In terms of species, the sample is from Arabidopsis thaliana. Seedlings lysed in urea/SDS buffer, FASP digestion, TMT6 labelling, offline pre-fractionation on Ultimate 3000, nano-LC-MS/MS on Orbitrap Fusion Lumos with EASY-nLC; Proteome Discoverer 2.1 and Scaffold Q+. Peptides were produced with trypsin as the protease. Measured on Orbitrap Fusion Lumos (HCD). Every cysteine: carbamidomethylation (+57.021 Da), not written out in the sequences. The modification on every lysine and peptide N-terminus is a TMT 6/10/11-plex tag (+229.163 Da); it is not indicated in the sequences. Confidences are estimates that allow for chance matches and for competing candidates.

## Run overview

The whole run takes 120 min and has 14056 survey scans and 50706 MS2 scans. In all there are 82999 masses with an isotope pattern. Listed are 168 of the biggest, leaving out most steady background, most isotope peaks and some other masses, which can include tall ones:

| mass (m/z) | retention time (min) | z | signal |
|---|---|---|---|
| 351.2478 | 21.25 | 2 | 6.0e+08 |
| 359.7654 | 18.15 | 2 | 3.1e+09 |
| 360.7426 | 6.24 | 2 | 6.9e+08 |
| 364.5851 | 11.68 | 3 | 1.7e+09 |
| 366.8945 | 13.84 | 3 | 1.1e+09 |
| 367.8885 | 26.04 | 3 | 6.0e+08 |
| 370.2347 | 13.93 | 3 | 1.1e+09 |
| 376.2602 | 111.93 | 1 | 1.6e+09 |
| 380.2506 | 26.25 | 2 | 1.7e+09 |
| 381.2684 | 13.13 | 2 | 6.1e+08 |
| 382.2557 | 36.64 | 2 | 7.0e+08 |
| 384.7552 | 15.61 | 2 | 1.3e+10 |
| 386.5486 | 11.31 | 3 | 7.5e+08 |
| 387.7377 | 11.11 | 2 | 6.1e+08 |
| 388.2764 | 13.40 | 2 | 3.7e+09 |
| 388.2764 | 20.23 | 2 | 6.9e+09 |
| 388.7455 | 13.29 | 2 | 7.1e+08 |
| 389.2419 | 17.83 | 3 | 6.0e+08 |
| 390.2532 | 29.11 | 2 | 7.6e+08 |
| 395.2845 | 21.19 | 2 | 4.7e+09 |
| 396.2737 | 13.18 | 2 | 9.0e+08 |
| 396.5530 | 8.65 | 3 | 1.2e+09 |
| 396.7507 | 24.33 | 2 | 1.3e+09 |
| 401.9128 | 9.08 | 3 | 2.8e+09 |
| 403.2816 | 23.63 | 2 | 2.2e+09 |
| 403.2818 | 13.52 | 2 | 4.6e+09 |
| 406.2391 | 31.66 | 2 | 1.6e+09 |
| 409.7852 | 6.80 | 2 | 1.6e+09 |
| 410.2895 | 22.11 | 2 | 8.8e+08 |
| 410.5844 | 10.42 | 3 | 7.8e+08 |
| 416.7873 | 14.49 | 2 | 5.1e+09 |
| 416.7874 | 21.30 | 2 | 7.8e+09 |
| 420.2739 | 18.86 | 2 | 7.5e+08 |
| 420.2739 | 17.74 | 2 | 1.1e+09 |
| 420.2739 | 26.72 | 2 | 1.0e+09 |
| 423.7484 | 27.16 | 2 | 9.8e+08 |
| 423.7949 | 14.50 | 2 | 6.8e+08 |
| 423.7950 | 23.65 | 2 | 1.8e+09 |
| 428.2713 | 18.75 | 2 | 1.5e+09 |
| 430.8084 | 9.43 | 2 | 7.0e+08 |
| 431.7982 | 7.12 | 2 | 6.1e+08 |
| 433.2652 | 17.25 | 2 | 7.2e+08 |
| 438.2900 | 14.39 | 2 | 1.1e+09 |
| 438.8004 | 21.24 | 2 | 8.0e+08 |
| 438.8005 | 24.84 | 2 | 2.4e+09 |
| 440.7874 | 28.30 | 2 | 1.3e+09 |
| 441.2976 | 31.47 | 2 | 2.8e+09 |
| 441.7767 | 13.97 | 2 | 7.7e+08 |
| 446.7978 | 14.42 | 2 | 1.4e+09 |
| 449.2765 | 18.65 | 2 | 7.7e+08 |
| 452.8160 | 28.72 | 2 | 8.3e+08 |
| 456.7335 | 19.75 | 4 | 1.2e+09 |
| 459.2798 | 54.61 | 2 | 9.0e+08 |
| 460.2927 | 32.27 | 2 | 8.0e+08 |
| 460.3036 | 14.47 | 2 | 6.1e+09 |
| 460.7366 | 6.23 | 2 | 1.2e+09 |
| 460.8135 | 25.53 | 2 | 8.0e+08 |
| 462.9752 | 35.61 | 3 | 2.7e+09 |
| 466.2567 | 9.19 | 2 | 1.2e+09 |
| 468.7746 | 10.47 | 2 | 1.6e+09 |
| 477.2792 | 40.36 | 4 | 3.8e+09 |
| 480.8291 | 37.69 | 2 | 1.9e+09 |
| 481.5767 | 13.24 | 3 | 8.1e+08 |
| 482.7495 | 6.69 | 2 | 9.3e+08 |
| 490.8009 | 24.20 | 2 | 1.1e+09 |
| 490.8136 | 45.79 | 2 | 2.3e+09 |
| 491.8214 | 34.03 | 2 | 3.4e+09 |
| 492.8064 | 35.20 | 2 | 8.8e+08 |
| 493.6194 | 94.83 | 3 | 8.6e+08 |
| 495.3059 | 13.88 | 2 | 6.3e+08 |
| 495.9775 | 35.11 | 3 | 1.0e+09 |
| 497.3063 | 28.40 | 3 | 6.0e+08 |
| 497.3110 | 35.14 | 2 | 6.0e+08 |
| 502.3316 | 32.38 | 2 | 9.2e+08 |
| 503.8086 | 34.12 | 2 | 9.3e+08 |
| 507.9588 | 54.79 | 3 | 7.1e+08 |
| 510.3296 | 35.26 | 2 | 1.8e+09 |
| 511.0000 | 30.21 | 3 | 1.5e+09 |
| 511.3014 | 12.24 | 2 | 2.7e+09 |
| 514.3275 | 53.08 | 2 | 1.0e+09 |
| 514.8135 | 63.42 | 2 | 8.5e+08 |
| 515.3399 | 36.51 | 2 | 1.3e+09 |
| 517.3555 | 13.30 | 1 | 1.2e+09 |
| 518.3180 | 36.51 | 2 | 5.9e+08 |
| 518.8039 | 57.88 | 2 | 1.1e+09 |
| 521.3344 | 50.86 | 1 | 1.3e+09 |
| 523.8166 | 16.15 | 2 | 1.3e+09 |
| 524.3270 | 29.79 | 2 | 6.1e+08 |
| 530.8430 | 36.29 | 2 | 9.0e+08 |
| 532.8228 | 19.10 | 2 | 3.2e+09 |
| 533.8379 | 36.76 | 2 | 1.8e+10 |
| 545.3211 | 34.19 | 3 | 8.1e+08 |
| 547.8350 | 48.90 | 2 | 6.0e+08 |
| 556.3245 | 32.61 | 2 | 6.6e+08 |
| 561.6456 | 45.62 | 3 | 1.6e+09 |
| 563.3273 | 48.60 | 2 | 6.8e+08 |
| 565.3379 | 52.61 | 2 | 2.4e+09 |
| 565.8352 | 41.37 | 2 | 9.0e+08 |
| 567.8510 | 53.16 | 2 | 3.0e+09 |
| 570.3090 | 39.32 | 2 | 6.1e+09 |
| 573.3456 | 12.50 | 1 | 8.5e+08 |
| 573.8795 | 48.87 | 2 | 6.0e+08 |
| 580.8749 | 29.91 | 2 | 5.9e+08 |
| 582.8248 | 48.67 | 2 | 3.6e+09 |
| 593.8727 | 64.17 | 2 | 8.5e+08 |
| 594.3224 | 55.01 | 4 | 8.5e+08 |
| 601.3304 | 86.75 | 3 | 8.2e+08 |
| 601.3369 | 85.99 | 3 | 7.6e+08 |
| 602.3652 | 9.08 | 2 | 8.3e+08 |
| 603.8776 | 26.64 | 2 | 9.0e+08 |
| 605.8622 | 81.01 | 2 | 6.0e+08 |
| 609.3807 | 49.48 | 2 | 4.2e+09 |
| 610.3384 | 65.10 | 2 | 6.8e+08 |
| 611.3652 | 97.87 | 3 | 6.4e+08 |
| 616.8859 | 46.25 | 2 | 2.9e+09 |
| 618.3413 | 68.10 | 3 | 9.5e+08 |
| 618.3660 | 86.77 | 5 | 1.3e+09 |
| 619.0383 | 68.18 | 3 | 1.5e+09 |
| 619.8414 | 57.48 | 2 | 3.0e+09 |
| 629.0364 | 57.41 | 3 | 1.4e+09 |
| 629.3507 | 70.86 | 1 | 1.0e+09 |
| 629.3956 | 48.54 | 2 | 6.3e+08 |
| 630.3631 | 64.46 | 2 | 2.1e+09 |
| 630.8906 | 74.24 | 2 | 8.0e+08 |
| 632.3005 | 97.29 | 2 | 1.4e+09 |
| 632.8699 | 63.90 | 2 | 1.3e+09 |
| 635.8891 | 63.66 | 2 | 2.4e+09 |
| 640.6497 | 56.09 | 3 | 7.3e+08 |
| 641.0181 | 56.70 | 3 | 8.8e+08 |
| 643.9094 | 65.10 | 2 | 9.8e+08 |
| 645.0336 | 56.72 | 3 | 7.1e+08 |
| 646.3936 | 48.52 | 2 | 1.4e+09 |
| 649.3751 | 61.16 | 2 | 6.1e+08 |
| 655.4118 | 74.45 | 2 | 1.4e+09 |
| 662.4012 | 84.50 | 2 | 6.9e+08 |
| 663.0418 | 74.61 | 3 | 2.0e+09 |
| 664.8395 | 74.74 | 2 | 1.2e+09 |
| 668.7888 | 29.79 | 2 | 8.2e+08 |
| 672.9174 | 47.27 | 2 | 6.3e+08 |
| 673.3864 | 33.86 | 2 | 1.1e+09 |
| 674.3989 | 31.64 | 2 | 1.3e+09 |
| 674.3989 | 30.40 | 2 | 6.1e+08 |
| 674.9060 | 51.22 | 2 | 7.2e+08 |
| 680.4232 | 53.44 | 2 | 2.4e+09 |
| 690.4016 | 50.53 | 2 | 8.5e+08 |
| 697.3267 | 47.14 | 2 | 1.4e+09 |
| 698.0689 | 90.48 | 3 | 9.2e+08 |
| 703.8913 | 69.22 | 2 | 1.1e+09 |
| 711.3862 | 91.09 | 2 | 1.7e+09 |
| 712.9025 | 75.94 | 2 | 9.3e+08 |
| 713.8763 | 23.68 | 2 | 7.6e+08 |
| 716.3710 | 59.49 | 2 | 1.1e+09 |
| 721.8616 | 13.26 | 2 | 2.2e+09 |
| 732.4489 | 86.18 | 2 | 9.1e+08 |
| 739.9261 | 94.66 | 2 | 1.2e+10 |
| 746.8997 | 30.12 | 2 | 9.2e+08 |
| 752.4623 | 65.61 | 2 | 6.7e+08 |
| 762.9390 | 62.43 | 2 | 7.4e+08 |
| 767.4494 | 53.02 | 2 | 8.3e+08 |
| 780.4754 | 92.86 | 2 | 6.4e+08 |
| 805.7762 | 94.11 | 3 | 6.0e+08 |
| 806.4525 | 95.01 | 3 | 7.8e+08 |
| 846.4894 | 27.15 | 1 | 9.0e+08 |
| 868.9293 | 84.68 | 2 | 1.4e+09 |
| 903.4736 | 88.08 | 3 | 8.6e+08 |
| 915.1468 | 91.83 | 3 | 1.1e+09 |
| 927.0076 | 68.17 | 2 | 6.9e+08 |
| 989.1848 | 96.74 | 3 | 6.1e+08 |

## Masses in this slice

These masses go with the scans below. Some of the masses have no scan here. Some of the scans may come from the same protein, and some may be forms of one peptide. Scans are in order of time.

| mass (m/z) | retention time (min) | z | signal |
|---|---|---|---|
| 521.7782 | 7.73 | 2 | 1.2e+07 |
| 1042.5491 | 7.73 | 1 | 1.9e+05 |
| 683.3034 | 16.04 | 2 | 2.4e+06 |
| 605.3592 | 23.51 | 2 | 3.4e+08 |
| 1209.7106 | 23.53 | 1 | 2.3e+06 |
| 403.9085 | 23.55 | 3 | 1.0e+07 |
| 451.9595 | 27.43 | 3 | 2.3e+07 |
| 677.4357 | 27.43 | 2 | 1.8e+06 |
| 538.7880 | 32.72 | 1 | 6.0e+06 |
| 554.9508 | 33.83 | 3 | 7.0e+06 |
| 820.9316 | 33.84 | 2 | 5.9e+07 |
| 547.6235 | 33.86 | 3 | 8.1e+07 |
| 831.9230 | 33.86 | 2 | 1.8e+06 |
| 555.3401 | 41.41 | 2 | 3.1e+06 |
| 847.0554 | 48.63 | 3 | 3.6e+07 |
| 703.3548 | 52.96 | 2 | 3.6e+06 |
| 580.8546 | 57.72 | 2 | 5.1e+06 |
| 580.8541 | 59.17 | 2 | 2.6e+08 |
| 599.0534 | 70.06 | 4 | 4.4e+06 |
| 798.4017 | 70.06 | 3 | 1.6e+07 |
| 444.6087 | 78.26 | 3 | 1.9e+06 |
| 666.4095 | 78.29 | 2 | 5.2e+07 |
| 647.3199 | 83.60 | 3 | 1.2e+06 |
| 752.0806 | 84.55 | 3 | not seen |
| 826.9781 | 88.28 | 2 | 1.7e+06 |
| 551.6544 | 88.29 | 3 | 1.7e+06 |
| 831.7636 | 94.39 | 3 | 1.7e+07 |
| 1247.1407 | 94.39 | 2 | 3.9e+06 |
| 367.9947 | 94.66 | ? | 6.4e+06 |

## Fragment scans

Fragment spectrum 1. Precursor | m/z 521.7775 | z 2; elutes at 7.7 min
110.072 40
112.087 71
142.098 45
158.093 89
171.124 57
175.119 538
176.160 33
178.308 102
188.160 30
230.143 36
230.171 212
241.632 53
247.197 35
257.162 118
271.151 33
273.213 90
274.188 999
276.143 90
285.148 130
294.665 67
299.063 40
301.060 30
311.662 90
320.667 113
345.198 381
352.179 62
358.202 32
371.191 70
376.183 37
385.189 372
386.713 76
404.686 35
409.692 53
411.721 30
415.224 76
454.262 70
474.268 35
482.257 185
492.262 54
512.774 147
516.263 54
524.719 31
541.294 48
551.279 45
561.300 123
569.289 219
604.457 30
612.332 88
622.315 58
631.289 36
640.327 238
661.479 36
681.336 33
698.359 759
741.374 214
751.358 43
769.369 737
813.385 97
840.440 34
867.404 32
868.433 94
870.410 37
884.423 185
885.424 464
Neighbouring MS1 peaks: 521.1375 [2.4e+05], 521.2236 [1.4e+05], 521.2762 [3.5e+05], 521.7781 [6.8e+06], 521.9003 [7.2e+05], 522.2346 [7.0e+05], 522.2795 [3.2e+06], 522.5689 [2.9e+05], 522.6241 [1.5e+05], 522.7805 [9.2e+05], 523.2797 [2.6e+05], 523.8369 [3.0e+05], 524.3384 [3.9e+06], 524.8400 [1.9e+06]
Candidate: DHSAEVR [firm]
Peak annotations: 175.119 (y1 +R), 274.188 (y2 +V), 474.268 (y4 +AE), 561.300 (y5 +S), 698.359 (y6 +H), 345.198 (b1 +D), 482.257 (b2 +H), 569.289 (b3 +S), 640.327 (b4 +A), 320.667 (b4²⁺), 769.369 (b5 +E), 385.189 (b5²⁺), 868.433 (b6 +V), 158.093 (y1-NH3), 257.162 (y2-NH3), 681.336 (y6-NH3), 551.279 (b3-H2O), 622.315 (b4-H2O), 311.662 (b4-H2O²⁺), 751.358 (b5-H2O), 376.183 (b5-H2O²⁺), 454.262 (a2), 541.294 (a3), 612.332 (a4), 741.374 (a5), 840.440 (a6), 512.774 (precursor-H2O²⁺), 110.072 (immonium H), 112.087 (immonium R-NH3), 230.171 (tag ion)

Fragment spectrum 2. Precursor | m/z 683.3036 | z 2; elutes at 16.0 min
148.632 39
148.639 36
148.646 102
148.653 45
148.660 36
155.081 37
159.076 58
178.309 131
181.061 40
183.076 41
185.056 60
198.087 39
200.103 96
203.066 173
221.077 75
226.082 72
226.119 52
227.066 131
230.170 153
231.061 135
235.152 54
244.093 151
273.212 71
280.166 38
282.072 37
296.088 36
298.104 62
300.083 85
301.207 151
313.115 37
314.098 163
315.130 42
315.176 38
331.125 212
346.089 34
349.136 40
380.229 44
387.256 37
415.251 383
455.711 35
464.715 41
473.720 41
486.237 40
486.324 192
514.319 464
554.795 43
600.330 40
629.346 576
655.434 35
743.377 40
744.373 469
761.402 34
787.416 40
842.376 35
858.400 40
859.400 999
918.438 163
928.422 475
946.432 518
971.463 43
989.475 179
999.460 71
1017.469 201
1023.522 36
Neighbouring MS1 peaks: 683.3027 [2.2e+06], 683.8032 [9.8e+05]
Candidate: ANVDDDSAQDS [firm]
Peak annotations: 221.077 (y2 +DS), 349.136 (y3 +Q), 301.207 (b1 +A), 415.251 (b2 +N), 514.319 (b3 +V), 629.346 (b4 +D), 744.373 (b5 +D), 859.400 (b6 +D), 946.432 (b7 +S), 1017.469 (b8 +A), 203.066 (y2-H2O), 331.125 (y3-H2O), 842.376 (b6-NH3), 928.422 (b7-H2O), 999.460 (b8-H2O), 273.212 (a1), 387.256 (a2), 486.324 (a3), 918.438 (a7), 989.475 (a8), 159.076 (internal SA), 200.103 (internal AQ), 231.061 (internal DD), 244.093 (internal QD), 315.130 (internal AQD), 346.089 (internal DDD), 230.170 (tag ion)

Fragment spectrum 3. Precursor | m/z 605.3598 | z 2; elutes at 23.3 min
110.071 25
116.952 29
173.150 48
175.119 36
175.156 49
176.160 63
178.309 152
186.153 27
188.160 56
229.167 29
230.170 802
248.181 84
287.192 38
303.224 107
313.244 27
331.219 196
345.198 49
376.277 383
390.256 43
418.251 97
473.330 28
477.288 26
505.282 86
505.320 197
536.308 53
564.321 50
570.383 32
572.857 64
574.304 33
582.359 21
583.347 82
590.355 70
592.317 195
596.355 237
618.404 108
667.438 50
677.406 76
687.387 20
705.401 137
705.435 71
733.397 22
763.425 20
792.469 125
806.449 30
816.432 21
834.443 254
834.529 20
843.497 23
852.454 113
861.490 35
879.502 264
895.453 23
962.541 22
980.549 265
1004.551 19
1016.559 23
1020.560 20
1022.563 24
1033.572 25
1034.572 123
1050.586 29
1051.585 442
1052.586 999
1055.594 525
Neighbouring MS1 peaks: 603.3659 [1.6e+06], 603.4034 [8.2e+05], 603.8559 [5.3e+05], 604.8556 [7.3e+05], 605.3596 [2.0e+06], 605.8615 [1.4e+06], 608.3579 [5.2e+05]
Candidate: TSSSIEK [firm]
Peak annotations: 376.277 (y1 +K), 505.320 (y2 +E), 618.404 (y3 +I), 705.435 (y4 +S), 792.469 (y5 +S), 879.502 (y6 +S), 331.219 (b1 +T), 418.251 (b2 +S), 505.282 (b3 +S), 592.317 (b4 +S), 705.401 (b5 +I), 834.443 (b6 +E), 861.490 (y6-H2O), 574.304 (b4-H2O), 687.387 (b5-H2O), 816.432 (b6-H2O), 303.224 (a1), 390.256 (a2), 477.288 (a3), 564.321 (a4), 677.406 (a5), 806.449 (a6), 596.355 (precursor-H2O²⁺), 230.170 (tag ion)

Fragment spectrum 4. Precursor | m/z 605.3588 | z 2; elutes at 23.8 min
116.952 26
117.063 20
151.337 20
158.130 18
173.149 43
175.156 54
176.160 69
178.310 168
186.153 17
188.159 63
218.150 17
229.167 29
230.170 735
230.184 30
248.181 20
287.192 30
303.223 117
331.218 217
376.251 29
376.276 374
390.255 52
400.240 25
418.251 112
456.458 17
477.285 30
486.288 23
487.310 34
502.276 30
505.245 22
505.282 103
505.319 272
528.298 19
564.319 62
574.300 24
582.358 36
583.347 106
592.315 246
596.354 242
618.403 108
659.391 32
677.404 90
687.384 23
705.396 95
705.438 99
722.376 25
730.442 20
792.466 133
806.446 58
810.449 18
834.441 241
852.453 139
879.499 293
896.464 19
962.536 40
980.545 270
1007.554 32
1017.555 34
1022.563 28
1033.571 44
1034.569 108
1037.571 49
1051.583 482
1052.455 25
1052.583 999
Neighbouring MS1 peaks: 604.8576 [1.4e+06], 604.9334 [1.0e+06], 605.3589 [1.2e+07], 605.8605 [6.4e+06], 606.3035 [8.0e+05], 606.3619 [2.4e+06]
The same precursor as scan 3 and at about the same time. The peaks in common include that scan's b5, b6, y1, y2, y3, y4, y5 and y6.
Candidate: TSSSIEK [firm]
Peak annotations: 376.276 (y1 +K), 505.319 (y2 +E), 618.403 (y3 +I), 705.438 (y4 +S), 792.466 (y5 +S), 879.499 (y6 +S), 331.218 (b1 +T), 418.251 (b2 +S), 505.282 (b3 +S), 592.315 (b4 +S), 705.396 (b5 +I), 834.441 (b6 +E), 487.310 (y2-H2O), 400.240 (b2-H2O), 574.300 (b4-H2O), 687.384 (b5-H2O), 303.223 (a1), 390.255 (a2), 477.285 (a3), 564.319 (a4), 677.404 (a5), 806.446 (a6), 596.354 (precursor-H2O²⁺), 230.170 (tag ion)

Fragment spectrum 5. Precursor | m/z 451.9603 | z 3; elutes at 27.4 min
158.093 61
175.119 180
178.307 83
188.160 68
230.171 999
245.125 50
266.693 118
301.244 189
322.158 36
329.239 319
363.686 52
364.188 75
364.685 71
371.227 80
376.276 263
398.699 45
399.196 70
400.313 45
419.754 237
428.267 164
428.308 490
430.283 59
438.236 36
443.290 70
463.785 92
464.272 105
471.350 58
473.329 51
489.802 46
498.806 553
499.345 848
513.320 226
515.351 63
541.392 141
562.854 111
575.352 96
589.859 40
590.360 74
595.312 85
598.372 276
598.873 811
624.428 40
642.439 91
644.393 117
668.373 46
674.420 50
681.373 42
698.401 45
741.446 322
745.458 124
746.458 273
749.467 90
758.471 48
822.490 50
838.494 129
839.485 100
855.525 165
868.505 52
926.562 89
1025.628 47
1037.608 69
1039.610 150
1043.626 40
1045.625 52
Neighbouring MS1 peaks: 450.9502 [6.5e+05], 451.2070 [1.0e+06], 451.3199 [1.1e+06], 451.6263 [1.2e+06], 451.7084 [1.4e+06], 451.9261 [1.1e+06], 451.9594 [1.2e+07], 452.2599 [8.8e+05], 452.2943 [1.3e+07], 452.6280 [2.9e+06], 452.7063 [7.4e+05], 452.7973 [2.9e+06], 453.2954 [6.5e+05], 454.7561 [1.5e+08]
Candidate: VVAPPERK [firm]
Peak annotations: 376.276 (y1 +K), 266.693 (y2²⁺ +R), 758.471 (y4 +PE), 855.525 (y5 +P), 428.267 (y5²⁺), 926.562 (y6 +A), 463.785 (y6²⁺), 1025.628 (y7 +V), 513.320 (y7²⁺), 329.239 (b1 +V), 428.308 (b2 +V), 499.345 (b3 +A), 822.490 (b6 +PPE), 489.802 (b7²⁺ +R), 515.351 (y2-NH3), 644.393 (y3-NH3), 741.446 (y4-NH3), 371.227 (y4-NH3²⁺), 838.494 (y5-NH3), 419.754 (y5-NH3²⁺), 301.244 (a1), 400.313 (a2), 471.350 (a3), 230.171 (tag ion)

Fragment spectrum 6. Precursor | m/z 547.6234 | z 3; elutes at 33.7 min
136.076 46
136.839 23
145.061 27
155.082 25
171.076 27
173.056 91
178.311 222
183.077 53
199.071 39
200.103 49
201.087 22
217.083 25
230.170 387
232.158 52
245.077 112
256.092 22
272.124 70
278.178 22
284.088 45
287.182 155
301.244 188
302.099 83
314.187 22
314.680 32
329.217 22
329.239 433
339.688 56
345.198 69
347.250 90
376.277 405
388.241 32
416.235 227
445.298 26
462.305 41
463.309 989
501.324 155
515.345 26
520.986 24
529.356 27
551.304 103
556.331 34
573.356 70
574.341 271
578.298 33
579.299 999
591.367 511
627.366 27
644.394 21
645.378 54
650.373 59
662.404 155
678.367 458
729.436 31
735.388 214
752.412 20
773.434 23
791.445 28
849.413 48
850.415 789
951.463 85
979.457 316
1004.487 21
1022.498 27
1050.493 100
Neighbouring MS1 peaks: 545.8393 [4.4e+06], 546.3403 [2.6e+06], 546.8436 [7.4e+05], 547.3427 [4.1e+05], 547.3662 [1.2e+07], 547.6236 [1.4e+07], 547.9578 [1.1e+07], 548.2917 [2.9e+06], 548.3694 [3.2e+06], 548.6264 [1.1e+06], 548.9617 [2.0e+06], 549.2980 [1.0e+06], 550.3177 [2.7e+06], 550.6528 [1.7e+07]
Candidate: DAYVGDEAQSK [firm]
Peak annotations: 376.277 (y1 +K), 463.309 (y2 +S), 232.158 (y2²⁺), 591.367 (y3 +Q), 662.404 (y4 +A), 791.445 (y5 +E), 345.198 (b1 +D), 416.235 (b2 +A), 579.299 (b3 +Y), 678.367 (b4 +V), 735.388 (b5 +G), 850.415 (b6 +D), 979.457 (b7 +E), 1050.493 (b8 +A), 445.298 (y2-H2O), 573.356 (y3-H2O), 574.341 (y3-NH3), 287.182 (y3-H2O²⁺), 644.394 (y4-H2O), 645.378 (y4-NH3), 773.434 (y5-H2O), 388.241 (a2), 551.304 (a3), 650.373 (a4), 951.463 (a7), 1022.498 (a8), 145.061 (internal GD-CO), 173.056 (internal GD), 183.077 (internal EA-H2O), 200.103 (internal AQ), 201.087 (internal EA), 217.083 (internal DE-CO), 245.077 (internal DE), 272.124 (internal VGD), 284.088 (internal GDE-H2O), 302.099 (internal GDE), 136.076 (immonium Y), 230.170 (tag ion)

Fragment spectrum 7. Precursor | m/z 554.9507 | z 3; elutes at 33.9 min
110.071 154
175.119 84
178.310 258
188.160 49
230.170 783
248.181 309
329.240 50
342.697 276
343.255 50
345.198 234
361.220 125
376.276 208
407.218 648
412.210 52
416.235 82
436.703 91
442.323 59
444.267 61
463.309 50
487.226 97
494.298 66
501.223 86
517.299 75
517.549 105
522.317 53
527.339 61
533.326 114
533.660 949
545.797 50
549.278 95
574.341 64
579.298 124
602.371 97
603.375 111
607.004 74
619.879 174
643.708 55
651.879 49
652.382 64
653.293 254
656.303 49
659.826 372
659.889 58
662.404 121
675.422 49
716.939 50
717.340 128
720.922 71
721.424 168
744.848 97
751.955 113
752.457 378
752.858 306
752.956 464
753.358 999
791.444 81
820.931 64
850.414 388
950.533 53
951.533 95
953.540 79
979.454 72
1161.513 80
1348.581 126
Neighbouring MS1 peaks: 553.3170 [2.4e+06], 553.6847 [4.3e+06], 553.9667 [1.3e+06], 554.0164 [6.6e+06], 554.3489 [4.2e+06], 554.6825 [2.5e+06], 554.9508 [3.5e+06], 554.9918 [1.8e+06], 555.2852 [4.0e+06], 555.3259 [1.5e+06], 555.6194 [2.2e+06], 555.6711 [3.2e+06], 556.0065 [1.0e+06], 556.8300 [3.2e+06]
Against scan 6, this peptide measures about 21.98 Da heavier. The peaks in common include that scan's b1, b2, b3, b6, y1, y2 and y4.
Candidate: DAYVGDEAQSK with a sodium ion in place of a proton (+21.982 Da); the site is not settled [good]
Peak annotations: 376.276 (y1 +K), 463.309 (y2 +S), 662.404 (y4 +AQ), 407.218 (y5²⁺ +E(na)), 659.826 (y10²⁺), 345.198 (b1 +D), 416.235 (b2 +A), 579.298 (b3 +Y), 850.414 (b6 +VGD), 574.341 (y3-NH3), 549.278 (precursor-NH3³⁺), 230.170 (tag ion)

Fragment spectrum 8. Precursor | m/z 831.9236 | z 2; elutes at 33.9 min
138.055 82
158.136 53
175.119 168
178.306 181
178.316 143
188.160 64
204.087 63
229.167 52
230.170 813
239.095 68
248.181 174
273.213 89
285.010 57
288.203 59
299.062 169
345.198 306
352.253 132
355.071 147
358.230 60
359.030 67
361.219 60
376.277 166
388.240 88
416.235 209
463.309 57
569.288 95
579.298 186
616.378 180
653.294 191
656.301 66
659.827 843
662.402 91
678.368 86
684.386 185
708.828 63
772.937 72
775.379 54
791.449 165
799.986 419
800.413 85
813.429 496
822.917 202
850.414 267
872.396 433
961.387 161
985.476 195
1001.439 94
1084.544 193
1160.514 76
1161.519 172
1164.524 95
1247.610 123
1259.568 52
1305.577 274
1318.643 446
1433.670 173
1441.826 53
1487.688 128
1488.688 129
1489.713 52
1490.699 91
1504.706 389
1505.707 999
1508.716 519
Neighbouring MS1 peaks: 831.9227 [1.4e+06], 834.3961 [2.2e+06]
Same neutral mass as scan 7, in a different charge state and at about the same time. Recurring here: that scan's b1, b2, b3, b6, y1, y2, y4 and y10²⁺.
Candidate: DAYVGDEAQSK + a sodium ion in place of a proton (+21.982 Da) (site open) [good]
Peak annotations: 376.277 (y1 +K), 463.309 (y2 +S), 662.402 (y4 +AQ), 813.429 (y5 +E(na)), 985.476 (y7 +GD), 1084.544 (y8 +V), 1247.610 (y9 +Y), 1318.643 (y10 +A), 659.827 (y10²⁺), 345.198 (b1 +D), 416.235 (b2 +A), 579.298 (b3 +Y), 678.368 (b4 +V), 850.414 (b6 +GD), 1001.439 (b7 +E(na)), 388.240 (a2), 822.917 (precursor-H2O²⁺), 230.170 (tag ion)

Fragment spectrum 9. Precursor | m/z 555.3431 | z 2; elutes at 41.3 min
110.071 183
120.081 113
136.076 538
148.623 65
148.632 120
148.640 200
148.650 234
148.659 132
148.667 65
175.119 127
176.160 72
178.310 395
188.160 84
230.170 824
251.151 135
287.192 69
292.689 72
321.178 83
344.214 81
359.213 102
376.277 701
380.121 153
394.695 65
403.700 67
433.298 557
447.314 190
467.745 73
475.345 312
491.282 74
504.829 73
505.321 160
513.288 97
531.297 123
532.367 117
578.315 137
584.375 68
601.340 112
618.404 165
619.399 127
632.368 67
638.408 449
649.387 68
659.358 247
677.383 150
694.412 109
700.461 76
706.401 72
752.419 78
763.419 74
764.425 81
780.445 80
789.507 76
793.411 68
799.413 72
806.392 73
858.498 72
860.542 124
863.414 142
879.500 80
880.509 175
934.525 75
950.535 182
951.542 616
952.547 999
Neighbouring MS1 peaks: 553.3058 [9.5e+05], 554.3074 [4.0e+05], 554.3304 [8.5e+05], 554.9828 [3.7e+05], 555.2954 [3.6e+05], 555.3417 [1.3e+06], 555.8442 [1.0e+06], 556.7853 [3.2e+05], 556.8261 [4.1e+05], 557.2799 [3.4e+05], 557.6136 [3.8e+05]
Candidate: GGFSVGK [firm]
Peak annotations: 376.277 (y1 +K), 433.298 (y2 +G), 532.367 (y3 +V), 619.399 (y4 +S), 287.192 (b1 +G), 344.214 (b2 +G), 491.282 (b3 +F), 578.315 (b4 +S), 677.383 (b5 +V), 649.387 (a5), 120.081 (immonium F), 230.170 (tag ion)

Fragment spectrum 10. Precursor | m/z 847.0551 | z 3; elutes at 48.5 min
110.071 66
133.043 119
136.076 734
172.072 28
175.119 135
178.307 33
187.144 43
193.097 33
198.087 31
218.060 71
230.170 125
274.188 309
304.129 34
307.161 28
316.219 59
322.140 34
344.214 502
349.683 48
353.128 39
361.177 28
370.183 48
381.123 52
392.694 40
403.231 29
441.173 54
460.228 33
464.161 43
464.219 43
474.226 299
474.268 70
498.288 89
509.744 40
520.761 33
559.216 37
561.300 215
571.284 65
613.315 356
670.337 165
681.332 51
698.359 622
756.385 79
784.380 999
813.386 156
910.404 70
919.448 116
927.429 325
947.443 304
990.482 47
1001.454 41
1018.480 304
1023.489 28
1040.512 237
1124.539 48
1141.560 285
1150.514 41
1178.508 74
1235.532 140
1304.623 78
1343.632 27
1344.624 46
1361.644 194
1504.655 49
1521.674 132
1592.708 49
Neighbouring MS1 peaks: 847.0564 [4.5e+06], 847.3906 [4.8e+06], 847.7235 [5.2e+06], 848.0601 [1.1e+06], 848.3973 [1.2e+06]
Against scan 1, the neutral mass is about 1496.60 Da heavier. Shared peaks include scan 1's y1, y2, y4, y5 and y6.
Candidate: NPGDGNYACGYTLNDHSAEVR [firm]
Peak annotations: 175.119 (y1 +R), 274.188 (y2 +V), 403.231 (y3 +E), 474.268 (y4 +A), 561.300 (y5 +S), 698.359 (y6 +H), 349.683 (y6²⁺), 813.386 (y7 +D), 927.429 (y8 +N), 464.219 (y8²⁺), 1040.512 (y9 +L), 520.761 (y9²⁺), 1141.560 (y10 +T), 571.284 (y10²⁺), 1304.623 (y11 +Y), 1361.644 (y12 +G), 681.332 (y12²⁺), 1521.674 (y13 +C), 1592.708 (y14 +A), 344.214 (b1 +N), 498.288 (b3 +PG), 613.315 (b4 +D), 670.337 (b5 +G), 784.380 (b6 +N), 947.443 (b7 +Y), 1018.480 (b8 +A), 1178.508 (b9 +C), 1235.532 (b10 +G), 910.404 (y8-NH3), 1023.489 (y9-NH3), 1124.539 (y10-NH3), 1343.632 (y12-H2O), 1344.624 (y12-NH3), 1504.655 (y13-NH3), 1001.454 (b8-NH3), 316.219 (a1), 756.385 (a6), 919.448 (a7), 990.482 (a8), 1150.514 (a9), 172.072 (internal GN), 218.060 (internal CG), 304.129 (internal GYT-H2O), 322.140 (internal GYT), 381.123 (internal CGY), 441.173 (internal PGDGN), 110.071 (immonium H), 133.043 (immonium C(cam)), 136.076 (immonium Y), 230.170 (tag ion)

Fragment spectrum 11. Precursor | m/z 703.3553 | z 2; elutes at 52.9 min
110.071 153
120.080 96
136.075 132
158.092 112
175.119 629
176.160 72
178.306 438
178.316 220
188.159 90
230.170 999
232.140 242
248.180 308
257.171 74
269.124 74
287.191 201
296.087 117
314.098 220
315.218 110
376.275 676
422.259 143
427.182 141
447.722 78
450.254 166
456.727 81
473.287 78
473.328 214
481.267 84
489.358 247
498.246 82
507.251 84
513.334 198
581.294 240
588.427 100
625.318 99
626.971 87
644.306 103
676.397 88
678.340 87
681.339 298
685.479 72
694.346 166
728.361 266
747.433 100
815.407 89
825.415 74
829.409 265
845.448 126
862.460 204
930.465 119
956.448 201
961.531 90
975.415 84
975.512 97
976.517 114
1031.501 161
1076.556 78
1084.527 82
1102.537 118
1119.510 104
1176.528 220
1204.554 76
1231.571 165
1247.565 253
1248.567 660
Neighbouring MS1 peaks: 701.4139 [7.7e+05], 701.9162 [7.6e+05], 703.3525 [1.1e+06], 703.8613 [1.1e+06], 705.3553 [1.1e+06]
Candidate: GYMFTTTAER [firm]
Peak annotations: 175.119 (y1 +R), 678.340 (y6), 825.415 (y7 +F), 956.448 (y8 +M), 1119.510 (y9 +Y), 287.191 (b1 +G), 450.254 (b2 +Y), 581.294 (b3 +M), 728.361 (b4 +F), 829.409 (b5 +T), 930.465 (b6 +T), 1031.501 (b7 +T), 1102.537 (b8 +A), 158.092 (y1-NH3), 1084.527 (b8-H2O), 422.259 (a2), 694.346 (precursor-H2O²⁺), 120.080 (immonium F), 136.075 (immonium Y), 230.170 (tag ion)

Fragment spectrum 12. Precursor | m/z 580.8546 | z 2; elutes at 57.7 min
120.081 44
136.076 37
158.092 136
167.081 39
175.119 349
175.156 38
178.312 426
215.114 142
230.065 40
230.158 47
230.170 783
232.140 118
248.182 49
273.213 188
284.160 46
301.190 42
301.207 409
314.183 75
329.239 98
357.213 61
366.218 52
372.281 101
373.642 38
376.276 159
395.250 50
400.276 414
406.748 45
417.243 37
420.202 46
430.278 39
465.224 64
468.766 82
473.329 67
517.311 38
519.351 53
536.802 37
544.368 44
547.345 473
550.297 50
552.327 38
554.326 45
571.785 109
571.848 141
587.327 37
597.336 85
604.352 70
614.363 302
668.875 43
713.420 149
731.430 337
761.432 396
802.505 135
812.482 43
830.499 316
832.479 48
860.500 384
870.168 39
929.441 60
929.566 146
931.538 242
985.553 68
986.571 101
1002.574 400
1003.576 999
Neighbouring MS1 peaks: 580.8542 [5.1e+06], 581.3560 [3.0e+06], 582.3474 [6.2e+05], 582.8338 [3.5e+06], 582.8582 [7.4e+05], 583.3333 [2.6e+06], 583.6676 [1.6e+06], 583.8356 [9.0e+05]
Candidate: AVFPSVVGR [firm]
Peak annotations: 175.119 (y1 +R), 232.140 (y2 +G), 430.278 (y4 +VV), 517.311 (y5 +S), 614.363 (y6 +P), 761.432 (y7 +F), 860.500 (y8 +V), 301.207 (b1 +A), 400.276 (b2 +V), 547.345 (b3 +F), 731.430 (b5 +PS), 830.499 (b6 +V), 929.566 (b7 +V), 158.092 (y1-NH3), 215.114 (y2-NH3), 314.183 (y3-NH3), 597.336 (y6-NH3), 713.420 (b5-H2O), 812.482 (b6-H2O), 273.213 (a1), 372.281 (a2), 519.351 (a3), 802.505 (a6), 571.848 (precursor-H2O²⁺), 284.160 (internal PSV), 120.081 (immonium F), 230.170 (tag ion)

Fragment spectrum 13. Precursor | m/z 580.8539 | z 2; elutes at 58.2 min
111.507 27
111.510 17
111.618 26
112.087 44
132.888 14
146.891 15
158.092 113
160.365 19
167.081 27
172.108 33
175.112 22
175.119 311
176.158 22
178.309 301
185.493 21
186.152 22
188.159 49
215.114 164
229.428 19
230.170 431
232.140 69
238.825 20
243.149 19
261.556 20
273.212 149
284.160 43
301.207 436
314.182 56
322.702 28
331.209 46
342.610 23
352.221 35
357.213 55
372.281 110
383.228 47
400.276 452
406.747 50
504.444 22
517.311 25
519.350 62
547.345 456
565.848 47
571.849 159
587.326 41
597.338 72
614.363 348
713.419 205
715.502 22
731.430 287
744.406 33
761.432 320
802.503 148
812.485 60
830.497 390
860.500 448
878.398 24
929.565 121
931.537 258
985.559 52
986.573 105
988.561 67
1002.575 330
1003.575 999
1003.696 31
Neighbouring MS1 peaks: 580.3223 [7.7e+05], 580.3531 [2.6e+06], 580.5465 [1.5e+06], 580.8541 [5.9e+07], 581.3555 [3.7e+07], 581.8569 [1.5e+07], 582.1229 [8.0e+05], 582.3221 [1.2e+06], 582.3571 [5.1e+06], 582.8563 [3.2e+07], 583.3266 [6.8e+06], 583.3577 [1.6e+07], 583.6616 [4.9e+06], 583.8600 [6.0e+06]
Same precursor as scan 12. Recurring here: scan 12's b6, b7, y1, y2, y5, y6, y7 and y8.
Candidate: AVFPSVVGR [firm]
Peak annotations: 175.119 (y1 +R), 232.140 (y2 +G), 331.209 (y3 +V), 517.311 (y5 +SV), 614.363 (y6 +P), 761.432 (y7 +F), 860.500 (y8 +V), 301.207 (b1 +A), 400.276 (b2 +V), 547.345 (b3 +F), 731.430 (b5 +PS), 830.497 (b6 +V), 929.565 (b7 +V), 158.092 (y1-NH3), 215.114 (y2-NH3), 314.182 (y3-NH3), 597.338 (y6-NH3), 744.406 (y7-NH3), 713.419 (b5-H2O), 812.485 (b6-H2O), 273.212 (a1), 372.281 (a2), 519.350 (a3), 802.503 (a6), 571.849 (precursor-H2O²⁺), 284.160 (internal PSV), 383.228 (internal PSVV), 112.087 (immonium R-NH3), 230.170 (tag ion)

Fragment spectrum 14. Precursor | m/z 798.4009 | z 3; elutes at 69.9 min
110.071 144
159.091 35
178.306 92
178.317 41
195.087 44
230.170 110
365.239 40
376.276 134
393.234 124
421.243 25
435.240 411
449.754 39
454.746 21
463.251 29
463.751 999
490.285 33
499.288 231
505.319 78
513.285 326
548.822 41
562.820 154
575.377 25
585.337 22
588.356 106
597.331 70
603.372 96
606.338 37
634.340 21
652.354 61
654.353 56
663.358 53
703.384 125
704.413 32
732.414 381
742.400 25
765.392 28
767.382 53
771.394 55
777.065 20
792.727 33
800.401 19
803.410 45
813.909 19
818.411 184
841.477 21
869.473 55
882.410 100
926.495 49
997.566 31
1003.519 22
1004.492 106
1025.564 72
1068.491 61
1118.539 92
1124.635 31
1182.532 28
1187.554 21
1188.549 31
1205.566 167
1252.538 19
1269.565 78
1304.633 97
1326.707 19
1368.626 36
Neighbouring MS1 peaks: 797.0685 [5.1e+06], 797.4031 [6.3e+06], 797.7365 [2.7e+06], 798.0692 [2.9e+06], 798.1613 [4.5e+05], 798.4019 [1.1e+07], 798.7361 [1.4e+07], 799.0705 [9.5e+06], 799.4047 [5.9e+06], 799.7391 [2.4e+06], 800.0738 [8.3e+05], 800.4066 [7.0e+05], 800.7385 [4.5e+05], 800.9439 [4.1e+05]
Candidate: YPIEHGVVSNWDDM(ox)EK [firm]
Peak annotations: 376.276 (y1 +K), 505.319 (y2 +E), 652.354 (y3 +M(ox)), 767.382 (y4 +D), 882.410 (y5 +D), 1068.491 (y6 +W), 1182.532 (y7 +N), 1269.565 (y8 +S), 1368.626 (y9 +V), 393.234 (b1 +Y), 490.285 (b2 +P), 603.372 (b3 +I), 732.414 (b4 +E), 869.473 (b5 +H), 435.240 (b5²⁺), 926.495 (b6 +G), 463.751 (b6²⁺), 1025.564 (b7 +V), 513.285 (b7²⁺), 1124.635 (b8 +V), 562.820 (b8²⁺), 606.338 (b9²⁺ +S), 663.358 (b10²⁺ +N), 813.909 (b12²⁺ +WD), 588.356 (y3-CH4SO), 634.340 (y3-H2O), 703.384 (y4-CH4SO), 818.411 (y5-CH4SO), 1004.492 (y6-CH4SO), 1118.539 (y7-CH4SO), 1205.566 (y8-CH4SO), 1252.538 (y8-NH3), 1304.633 (y9-CH4SO), 454.746 (b6-H2O²⁺), 597.331 (b9-H2O²⁺), 654.353 (b10-H2O²⁺), 365.239 (a1), 575.377 (a3), 841.477 (a5), 997.566 (a7), 777.065 (precursor-CH4SO³⁺), 792.727 (precursor-NH3³⁺), 195.087 (internal HG), 110.071 (immonium H), 159.091 (immonium W), 230.170 (tag ion)

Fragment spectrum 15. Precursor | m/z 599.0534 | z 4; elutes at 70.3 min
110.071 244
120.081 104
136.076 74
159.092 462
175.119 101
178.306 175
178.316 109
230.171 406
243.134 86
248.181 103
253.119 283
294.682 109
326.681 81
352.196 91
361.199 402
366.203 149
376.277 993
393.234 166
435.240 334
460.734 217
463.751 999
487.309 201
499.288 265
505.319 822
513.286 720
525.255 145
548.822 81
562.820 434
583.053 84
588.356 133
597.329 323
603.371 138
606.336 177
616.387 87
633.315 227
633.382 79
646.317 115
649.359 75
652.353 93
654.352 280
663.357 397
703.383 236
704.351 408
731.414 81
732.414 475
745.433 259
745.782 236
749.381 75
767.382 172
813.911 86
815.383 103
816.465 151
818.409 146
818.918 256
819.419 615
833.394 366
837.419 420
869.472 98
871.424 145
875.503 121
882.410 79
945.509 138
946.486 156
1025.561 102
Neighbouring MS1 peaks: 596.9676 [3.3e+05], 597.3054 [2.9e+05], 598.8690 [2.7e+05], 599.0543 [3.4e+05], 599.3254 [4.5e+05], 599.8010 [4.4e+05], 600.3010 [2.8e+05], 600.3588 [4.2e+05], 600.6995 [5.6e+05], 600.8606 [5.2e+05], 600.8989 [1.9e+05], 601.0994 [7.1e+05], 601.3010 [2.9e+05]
Same neutral mass as scan 14, at another charge and at about the same time. Shared peaks include scan 14's b9²⁺, b10²⁺, b12²⁺, y1, y2, y3, y4 and y5.
Candidate: YPIEHGVVSNWDDM(ox)EK [firm]
Peak annotations: 376.277 (y1 +K), 505.319 (y2 +E), 652.353 (y3 +M(ox)), 326.681 (y3²⁺), 767.382 (y4 +D), 882.410 (y5 +D), 393.234 (b1 +Y), 603.371 (b3 +PI), 732.414 (b4 +E), 869.472 (b5 +H), 435.240 (b5²⁺), 463.751 (b6²⁺ +G), 1025.561 (b7 +V), 513.286 (b7²⁺), 562.820 (b8²⁺ +V), 606.336 (b9²⁺ +S), 663.357 (b10²⁺ +N), 813.911 (b12²⁺ +WD), 871.424 (b13²⁺ +D), 487.309 (y2-H2O), 588.356 (y3-CH4SO), 294.682 (y3-CH4SO²⁺), 703.383 (y4-CH4SO), 818.409 (y5-CH4SO), 597.329 (b9-H2O²⁺), 654.352 (b10-H2O²⁺), 583.053 (precursor-CH4SO⁴⁺), 243.134 (internal IE), 110.071 (immonium H), 136.076 (immonium Y), 159.092 (immonium W), 230.171 (tag ion)

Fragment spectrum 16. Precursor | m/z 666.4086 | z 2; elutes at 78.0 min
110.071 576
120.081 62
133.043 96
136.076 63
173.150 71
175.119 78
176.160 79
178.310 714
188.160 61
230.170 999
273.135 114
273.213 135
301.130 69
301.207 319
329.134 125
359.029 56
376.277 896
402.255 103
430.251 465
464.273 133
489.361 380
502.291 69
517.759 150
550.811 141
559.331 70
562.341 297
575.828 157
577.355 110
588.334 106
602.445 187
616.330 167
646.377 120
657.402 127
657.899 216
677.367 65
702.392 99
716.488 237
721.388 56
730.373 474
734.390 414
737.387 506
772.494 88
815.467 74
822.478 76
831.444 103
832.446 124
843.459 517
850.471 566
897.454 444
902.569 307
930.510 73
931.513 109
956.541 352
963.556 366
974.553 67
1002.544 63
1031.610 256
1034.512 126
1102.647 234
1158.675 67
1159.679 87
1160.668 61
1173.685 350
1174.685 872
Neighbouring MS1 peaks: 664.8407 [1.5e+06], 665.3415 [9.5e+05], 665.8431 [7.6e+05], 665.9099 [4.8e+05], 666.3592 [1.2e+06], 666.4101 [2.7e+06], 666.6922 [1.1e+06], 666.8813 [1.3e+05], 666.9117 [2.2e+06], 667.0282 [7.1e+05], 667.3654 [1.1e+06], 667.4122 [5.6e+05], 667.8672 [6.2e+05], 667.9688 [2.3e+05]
Candidate: AEWNLIK [firm]
Peak annotations: 376.277 (y1 +K), 489.361 (y2 +I), 602.445 (y3 +L), 716.488 (y4 +N), 902.569 (y5 +W), 1031.610 (y6 +E), 301.207 (b1 +A), 430.251 (b2 +E), 616.330 (b3 +W), 730.373 (b4 +N), 843.459 (b5 +L), 956.541 (b6 +I), 273.213 (a1), 402.255 (a2), 588.334 (a3), 815.467 (a5), 657.402 (precursor-H2O²⁺), 657.899 (precursor-NH3²⁺), 230.170 (tag ion)

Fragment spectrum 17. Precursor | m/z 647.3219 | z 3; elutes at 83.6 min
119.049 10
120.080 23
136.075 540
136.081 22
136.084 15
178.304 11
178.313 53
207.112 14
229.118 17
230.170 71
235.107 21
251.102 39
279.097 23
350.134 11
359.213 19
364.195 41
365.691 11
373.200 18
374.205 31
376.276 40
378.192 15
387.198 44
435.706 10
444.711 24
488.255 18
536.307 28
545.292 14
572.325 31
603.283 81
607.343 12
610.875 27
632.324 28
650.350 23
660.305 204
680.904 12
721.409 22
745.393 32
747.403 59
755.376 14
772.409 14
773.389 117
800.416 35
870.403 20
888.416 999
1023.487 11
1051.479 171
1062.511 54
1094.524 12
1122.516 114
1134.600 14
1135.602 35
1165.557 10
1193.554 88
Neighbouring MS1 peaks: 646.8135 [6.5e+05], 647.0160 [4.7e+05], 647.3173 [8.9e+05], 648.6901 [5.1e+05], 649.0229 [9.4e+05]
Candidate: WESPAFDMPNCK [firm]
Peak annotations: 376.276 (y1 +K), 536.307 (y2 +C), 650.350 (y3 +N), 747.403 (y4 +P), 374.205 (y4²⁺), 545.292 (b2 +WE), 632.324 (b3 +S), 800.416 (b5 +PA), 1062.511 (b7 +FD), 1193.554 (b8 +M), 365.691 (y4-NH3²⁺), 1165.557 (a8), 120.080 (immonium F), 230.170 (tag ion)

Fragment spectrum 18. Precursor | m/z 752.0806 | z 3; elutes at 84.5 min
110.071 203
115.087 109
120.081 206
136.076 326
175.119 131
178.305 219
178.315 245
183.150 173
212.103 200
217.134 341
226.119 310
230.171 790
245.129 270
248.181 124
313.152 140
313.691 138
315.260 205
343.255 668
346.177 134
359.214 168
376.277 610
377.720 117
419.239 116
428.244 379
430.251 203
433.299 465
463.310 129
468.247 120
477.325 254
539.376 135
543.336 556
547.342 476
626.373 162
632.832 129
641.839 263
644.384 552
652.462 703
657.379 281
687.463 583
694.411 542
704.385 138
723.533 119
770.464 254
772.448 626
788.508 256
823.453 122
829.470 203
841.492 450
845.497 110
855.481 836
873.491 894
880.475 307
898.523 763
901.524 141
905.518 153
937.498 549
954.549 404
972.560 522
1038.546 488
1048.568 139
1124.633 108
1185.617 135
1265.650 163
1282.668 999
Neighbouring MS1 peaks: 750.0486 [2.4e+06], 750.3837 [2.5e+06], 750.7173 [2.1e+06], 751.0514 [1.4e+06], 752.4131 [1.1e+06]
Candidate: EALTQTVPFTGGEFNGK [firm]
Peak annotations: 376.277 (y1 +K), 433.299 (y2 +G), 547.342 (y3 +N), 694.411 (y4 +F), 823.453 (y5 +E), 880.475 (y6 +G), 937.498 (y7 +G), 1038.546 (y8 +T), 1185.617 (y9 +F), 1282.668 (y10 +P), 641.839 (y10²⁺), 359.214 (b1 +E), 430.251 (b2 +A), 543.336 (b3 +L), 644.384 (b4 +T), 772.448 (b5 +Q), 873.491 (b6 +T), 972.560 (b7 +V), 1265.650 (y10-NH3), 632.832 (y10-H2O²⁺), 626.373 (b4-H2O), 855.481 (b6-H2O), 954.549 (b7-H2O), 845.497 (a6), 217.134 (internal PF-CO), 245.129 (internal PF), 346.177 (internal PFT), 120.081 (immonium F), 230.171 (tag ion)

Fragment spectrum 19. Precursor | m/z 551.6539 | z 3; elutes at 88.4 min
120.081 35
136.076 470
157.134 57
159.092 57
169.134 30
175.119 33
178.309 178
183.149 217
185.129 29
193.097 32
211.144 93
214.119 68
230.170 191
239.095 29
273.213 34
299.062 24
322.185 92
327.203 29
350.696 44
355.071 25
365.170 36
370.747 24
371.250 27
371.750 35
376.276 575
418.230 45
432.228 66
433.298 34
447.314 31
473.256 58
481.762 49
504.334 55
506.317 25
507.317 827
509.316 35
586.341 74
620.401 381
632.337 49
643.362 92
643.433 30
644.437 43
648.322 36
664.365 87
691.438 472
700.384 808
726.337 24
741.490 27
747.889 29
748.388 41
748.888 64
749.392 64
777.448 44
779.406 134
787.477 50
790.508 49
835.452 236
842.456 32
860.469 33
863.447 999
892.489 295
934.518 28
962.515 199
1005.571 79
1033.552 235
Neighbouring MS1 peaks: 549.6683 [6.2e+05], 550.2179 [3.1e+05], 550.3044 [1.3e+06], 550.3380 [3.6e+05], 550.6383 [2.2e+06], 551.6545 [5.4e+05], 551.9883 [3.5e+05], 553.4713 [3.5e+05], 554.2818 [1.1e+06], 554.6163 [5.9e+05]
Candidate: ENLGGYVALMK [firm]
Peak annotations: 376.276 (y1 +K), 507.317 (y2 +M), 620.401 (y3 +L), 691.438 (y4 +A), 790.508 (y5 +V), 473.256 (b2 +EN), 586.341 (b3 +L), 643.362 (b4 +G), 700.384 (b5 +G), 863.447 (b6 +Y), 962.515 (b7 +V), 1033.552 (b8 +A), 835.452 (a6), 934.518 (a7), 157.134 (internal AL-CO), 185.129 (internal AL), 136.076 (immonium Y), 230.170 (tag ion)

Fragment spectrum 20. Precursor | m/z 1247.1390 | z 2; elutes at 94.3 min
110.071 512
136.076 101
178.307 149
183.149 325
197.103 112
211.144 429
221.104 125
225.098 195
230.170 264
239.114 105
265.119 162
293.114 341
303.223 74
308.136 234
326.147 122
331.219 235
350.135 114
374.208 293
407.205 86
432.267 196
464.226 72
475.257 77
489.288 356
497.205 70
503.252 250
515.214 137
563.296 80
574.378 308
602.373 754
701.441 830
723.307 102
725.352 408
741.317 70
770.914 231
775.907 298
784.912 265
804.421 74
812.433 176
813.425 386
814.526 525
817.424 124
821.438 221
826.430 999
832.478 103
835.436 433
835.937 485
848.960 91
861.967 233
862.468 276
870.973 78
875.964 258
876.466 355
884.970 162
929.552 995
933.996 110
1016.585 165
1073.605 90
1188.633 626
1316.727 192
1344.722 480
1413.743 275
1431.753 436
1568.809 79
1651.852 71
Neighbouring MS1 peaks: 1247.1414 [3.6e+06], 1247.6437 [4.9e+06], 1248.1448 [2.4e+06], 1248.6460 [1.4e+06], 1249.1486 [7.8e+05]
Candidate: TTGIVLDSGDGVSHTVPIYEGF [firm]
Peak annotations: 515.214 (y4), 725.352 (y6 +PI), 331.219 (b1 +T), 432.267 (b2 +T), 489.288 (b3 +G), 602.373 (b4 +I), 701.441 (b5 +V), 814.526 (b6 +L), 929.552 (b7 +D), 1016.585 (b8 +S), 1073.605 (b9 +G), 1188.633 (b10 +D), 1344.722 (b12 +GV), 1431.753 (b13 +S), 1568.809 (b14 +H), 784.912 (b14²⁺), 835.436 (b15²⁺ +T), 884.970 (b16²⁺ +V), 497.205 (y4-H2O), 1413.743 (b13-H2O), 775.907 (b14-H2O²⁺), 1651.852 (b15-H2O), 826.430 (b15-H2O²⁺), 875.964 (b16-H2O²⁺), 303.223 (a1), 574.378 (a4), 1316.727 (a12), 183.149 (internal PI-CO), 197.103 (internal SH-CO), 211.144 (internal PI), 221.104 (internal HT-H2O), 225.098 (internal SH), 239.114 (internal HT), 265.119 (internal YE-CO), 293.114 (internal YE), 308.136 (internal SHT-H2O), 326.147 (internal SHT), 350.135 (internal YEG), 374.208 (internal PIY), 503.252 (internal PIYE), 110.071 (immonium H), 136.076 (immonium Y), 230.170 (tag ion), 835.937 (b15²⁺ iso1), 876.466 (b16-H2O²⁺ iso1)

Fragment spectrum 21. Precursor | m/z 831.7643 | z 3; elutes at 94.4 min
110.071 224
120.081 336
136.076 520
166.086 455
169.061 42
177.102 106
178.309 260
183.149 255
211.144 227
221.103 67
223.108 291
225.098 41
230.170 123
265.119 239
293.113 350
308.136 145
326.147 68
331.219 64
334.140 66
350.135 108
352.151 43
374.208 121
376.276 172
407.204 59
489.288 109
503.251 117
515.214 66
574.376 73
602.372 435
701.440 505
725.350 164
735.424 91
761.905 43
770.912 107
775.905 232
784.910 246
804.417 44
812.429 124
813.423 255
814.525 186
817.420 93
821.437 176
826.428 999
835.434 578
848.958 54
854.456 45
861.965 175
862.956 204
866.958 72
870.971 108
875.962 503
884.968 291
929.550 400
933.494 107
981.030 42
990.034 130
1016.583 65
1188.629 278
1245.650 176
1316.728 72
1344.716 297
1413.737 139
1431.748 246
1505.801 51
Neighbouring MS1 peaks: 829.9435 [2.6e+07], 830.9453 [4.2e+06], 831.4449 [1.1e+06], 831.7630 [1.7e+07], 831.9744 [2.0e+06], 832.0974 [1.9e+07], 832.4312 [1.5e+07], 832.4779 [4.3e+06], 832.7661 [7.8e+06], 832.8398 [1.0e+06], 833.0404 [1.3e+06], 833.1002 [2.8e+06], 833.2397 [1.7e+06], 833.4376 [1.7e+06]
Same neutral mass as scan 20, at another charge and at about the same time. The peaks in common include that scan's b10, b12, b13, b14²⁺, b15²⁺, b16²⁺, y4 and y6.
Candidate: TTGIVLDSGDGVSHTVPIYEGF [firm]
Peak annotations: 166.086 (y1 +F), 223.108 (y2 +G), 352.151 (y3 +E), 515.214 (y4 +Y), 725.350 (y6 +PI), 331.219 (b1 +T), 489.288 (b3 +TG), 602.372 (b4 +I), 701.440 (b5 +V), 814.525 (b6 +L), 929.550 (b7 +D), 1016.583 (b8 +S), 1188.629 (b10 +GD), 1245.650 (b11 +G), 1344.716 (b12 +V), 1431.748 (b13 +S), 784.910 (b14²⁺ +H), 835.434 (b15²⁺ +T), 884.968 (b16²⁺ +V), 933.494 (b17²⁺ +P), 990.034 (b18²⁺ +I), 334.140 (y3-H2O), 1413.737 (b13-H2O), 775.905 (b14-H2O²⁺), 826.428 (b15-H2O²⁺), 875.962 (b16-H2O²⁺), 981.030 (b18-H2O²⁺), 574.376 (a4), 1316.728 (a12), 183.149 (internal PI-CO), 211.144 (internal PI), 225.098 (internal SH), 265.119 (internal YE-CO), 293.113 (internal YE), 308.136 (internal SHT-H2O), 326.147 (internal SHT), 350.135 (internal YEG), 374.208 (internal PIY), 503.251 (internal PIYE), 110.071 (immonium H), 120.081 (immonium F), 136.076 (immonium Y), 230.170 (tag ion)

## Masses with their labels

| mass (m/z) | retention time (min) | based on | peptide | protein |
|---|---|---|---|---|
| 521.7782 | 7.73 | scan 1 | DHSAEVR | PRP19B (or a close relative) |
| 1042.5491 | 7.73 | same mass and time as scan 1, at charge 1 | DHSAEVR | PRP19B (or a close relative) |
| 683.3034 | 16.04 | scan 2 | ANVDDDSAQDS | PRP19B |
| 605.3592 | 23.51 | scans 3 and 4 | TSSSIEK | ACT8 (or a close relative) |
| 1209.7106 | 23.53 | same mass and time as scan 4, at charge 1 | TSSSIEK | ACT8 (or a close relative) |
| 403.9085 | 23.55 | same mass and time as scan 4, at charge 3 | TSSSIEK | ACT8 (or a close relative) |
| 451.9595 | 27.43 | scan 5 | VVAPPERK | ACT8 (or a close relative) |
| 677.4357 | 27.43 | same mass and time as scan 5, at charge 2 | VVAPPERK | ACT8 (or a close relative) |
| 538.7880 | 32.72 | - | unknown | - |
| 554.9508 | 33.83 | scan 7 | DAYVGDEAQSK, carrying a sodium ion in place of a proton (+21.982 Da) at an undetermined site | ACT8 (or a close relative) |
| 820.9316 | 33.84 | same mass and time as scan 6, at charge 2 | DAYVGDEAQSK | ACT8 (or a close relative) |
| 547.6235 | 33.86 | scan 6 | DAYVGDEAQSK | ACT8 (or a close relative) |
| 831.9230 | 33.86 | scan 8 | DAYVGDEAQSK and a sodium ion in place of a proton (+21.982 Da), position not fixed by the fragments | ACT8 (or a close relative) |
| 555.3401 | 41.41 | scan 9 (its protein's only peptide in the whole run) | GGFSVGK | At2g45860 (O80833) (rests on one peptide) |
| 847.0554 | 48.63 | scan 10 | NPGDGNYACGYTLNDHSAEVR | PRP19B |
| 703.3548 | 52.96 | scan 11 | GYMFTTTAER | ACT8 (or a close relative) |
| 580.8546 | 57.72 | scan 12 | AVFPSVVGR | ACT8 (or a close relative) |
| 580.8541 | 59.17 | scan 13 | AVFPSVVGR | ACT8 (or a close relative) |
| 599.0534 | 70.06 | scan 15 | YPIEHGVVSNWDDM(ox)EK | ACT8 (or a close relative) |
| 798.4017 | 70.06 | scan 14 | YPIEHGVVSNWDDM(ox)EK | ACT8 (or a close relative) |
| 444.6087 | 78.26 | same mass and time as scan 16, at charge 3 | AEWNLIK | PRP19B |
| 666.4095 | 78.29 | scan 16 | AEWNLIK | PRP19B |
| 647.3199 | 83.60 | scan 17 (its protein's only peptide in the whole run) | WESPAFDMPNCK | NOF1 (rests on one peptide) |
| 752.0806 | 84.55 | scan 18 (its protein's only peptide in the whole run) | EALTQTVPFTGGEFNGK | hypothetical protein (A0A7G2EEL2) (rests on one peptide) |
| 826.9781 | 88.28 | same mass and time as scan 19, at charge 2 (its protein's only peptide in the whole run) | ENLGGYVALMK | At2g27140 (Q9ZVC6) (rests on one peptide) |
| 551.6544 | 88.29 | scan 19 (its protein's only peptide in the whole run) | ENLGGYVALMK | At2g27140 (Q9ZVC6) (rests on one peptide) |
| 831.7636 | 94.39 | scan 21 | TTGIVLDSGDGVSHTVPIYEGF | ACT8 (or a close relative) |
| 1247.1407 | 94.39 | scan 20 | TTGIVLDSGDGVSHTVPIYEGF | ACT8 (or a close relative) |
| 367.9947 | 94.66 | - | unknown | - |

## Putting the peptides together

- Scans 1, 2, 10 and 16: 4 peptides of Pre-mRNA-processing factor 19 homolog 2 (PRP19B, O22785). These scans cover residues 293-313, 466-472 and 515-525 of its 525 residues. 1 of the peptides could also come from a close relative.
- Scans 3, 4, 5, 6, 7, 8, 11, 12, 13, 14, 15, 20 and 21: 7 peptides of Actin-8 (ACT8, Q96293). These scans cover residues 31-39, 53-63, 71-86, 150-171, 199-208, 234-240 and 331-338 of its 377 residues. Each could also come from a close relative.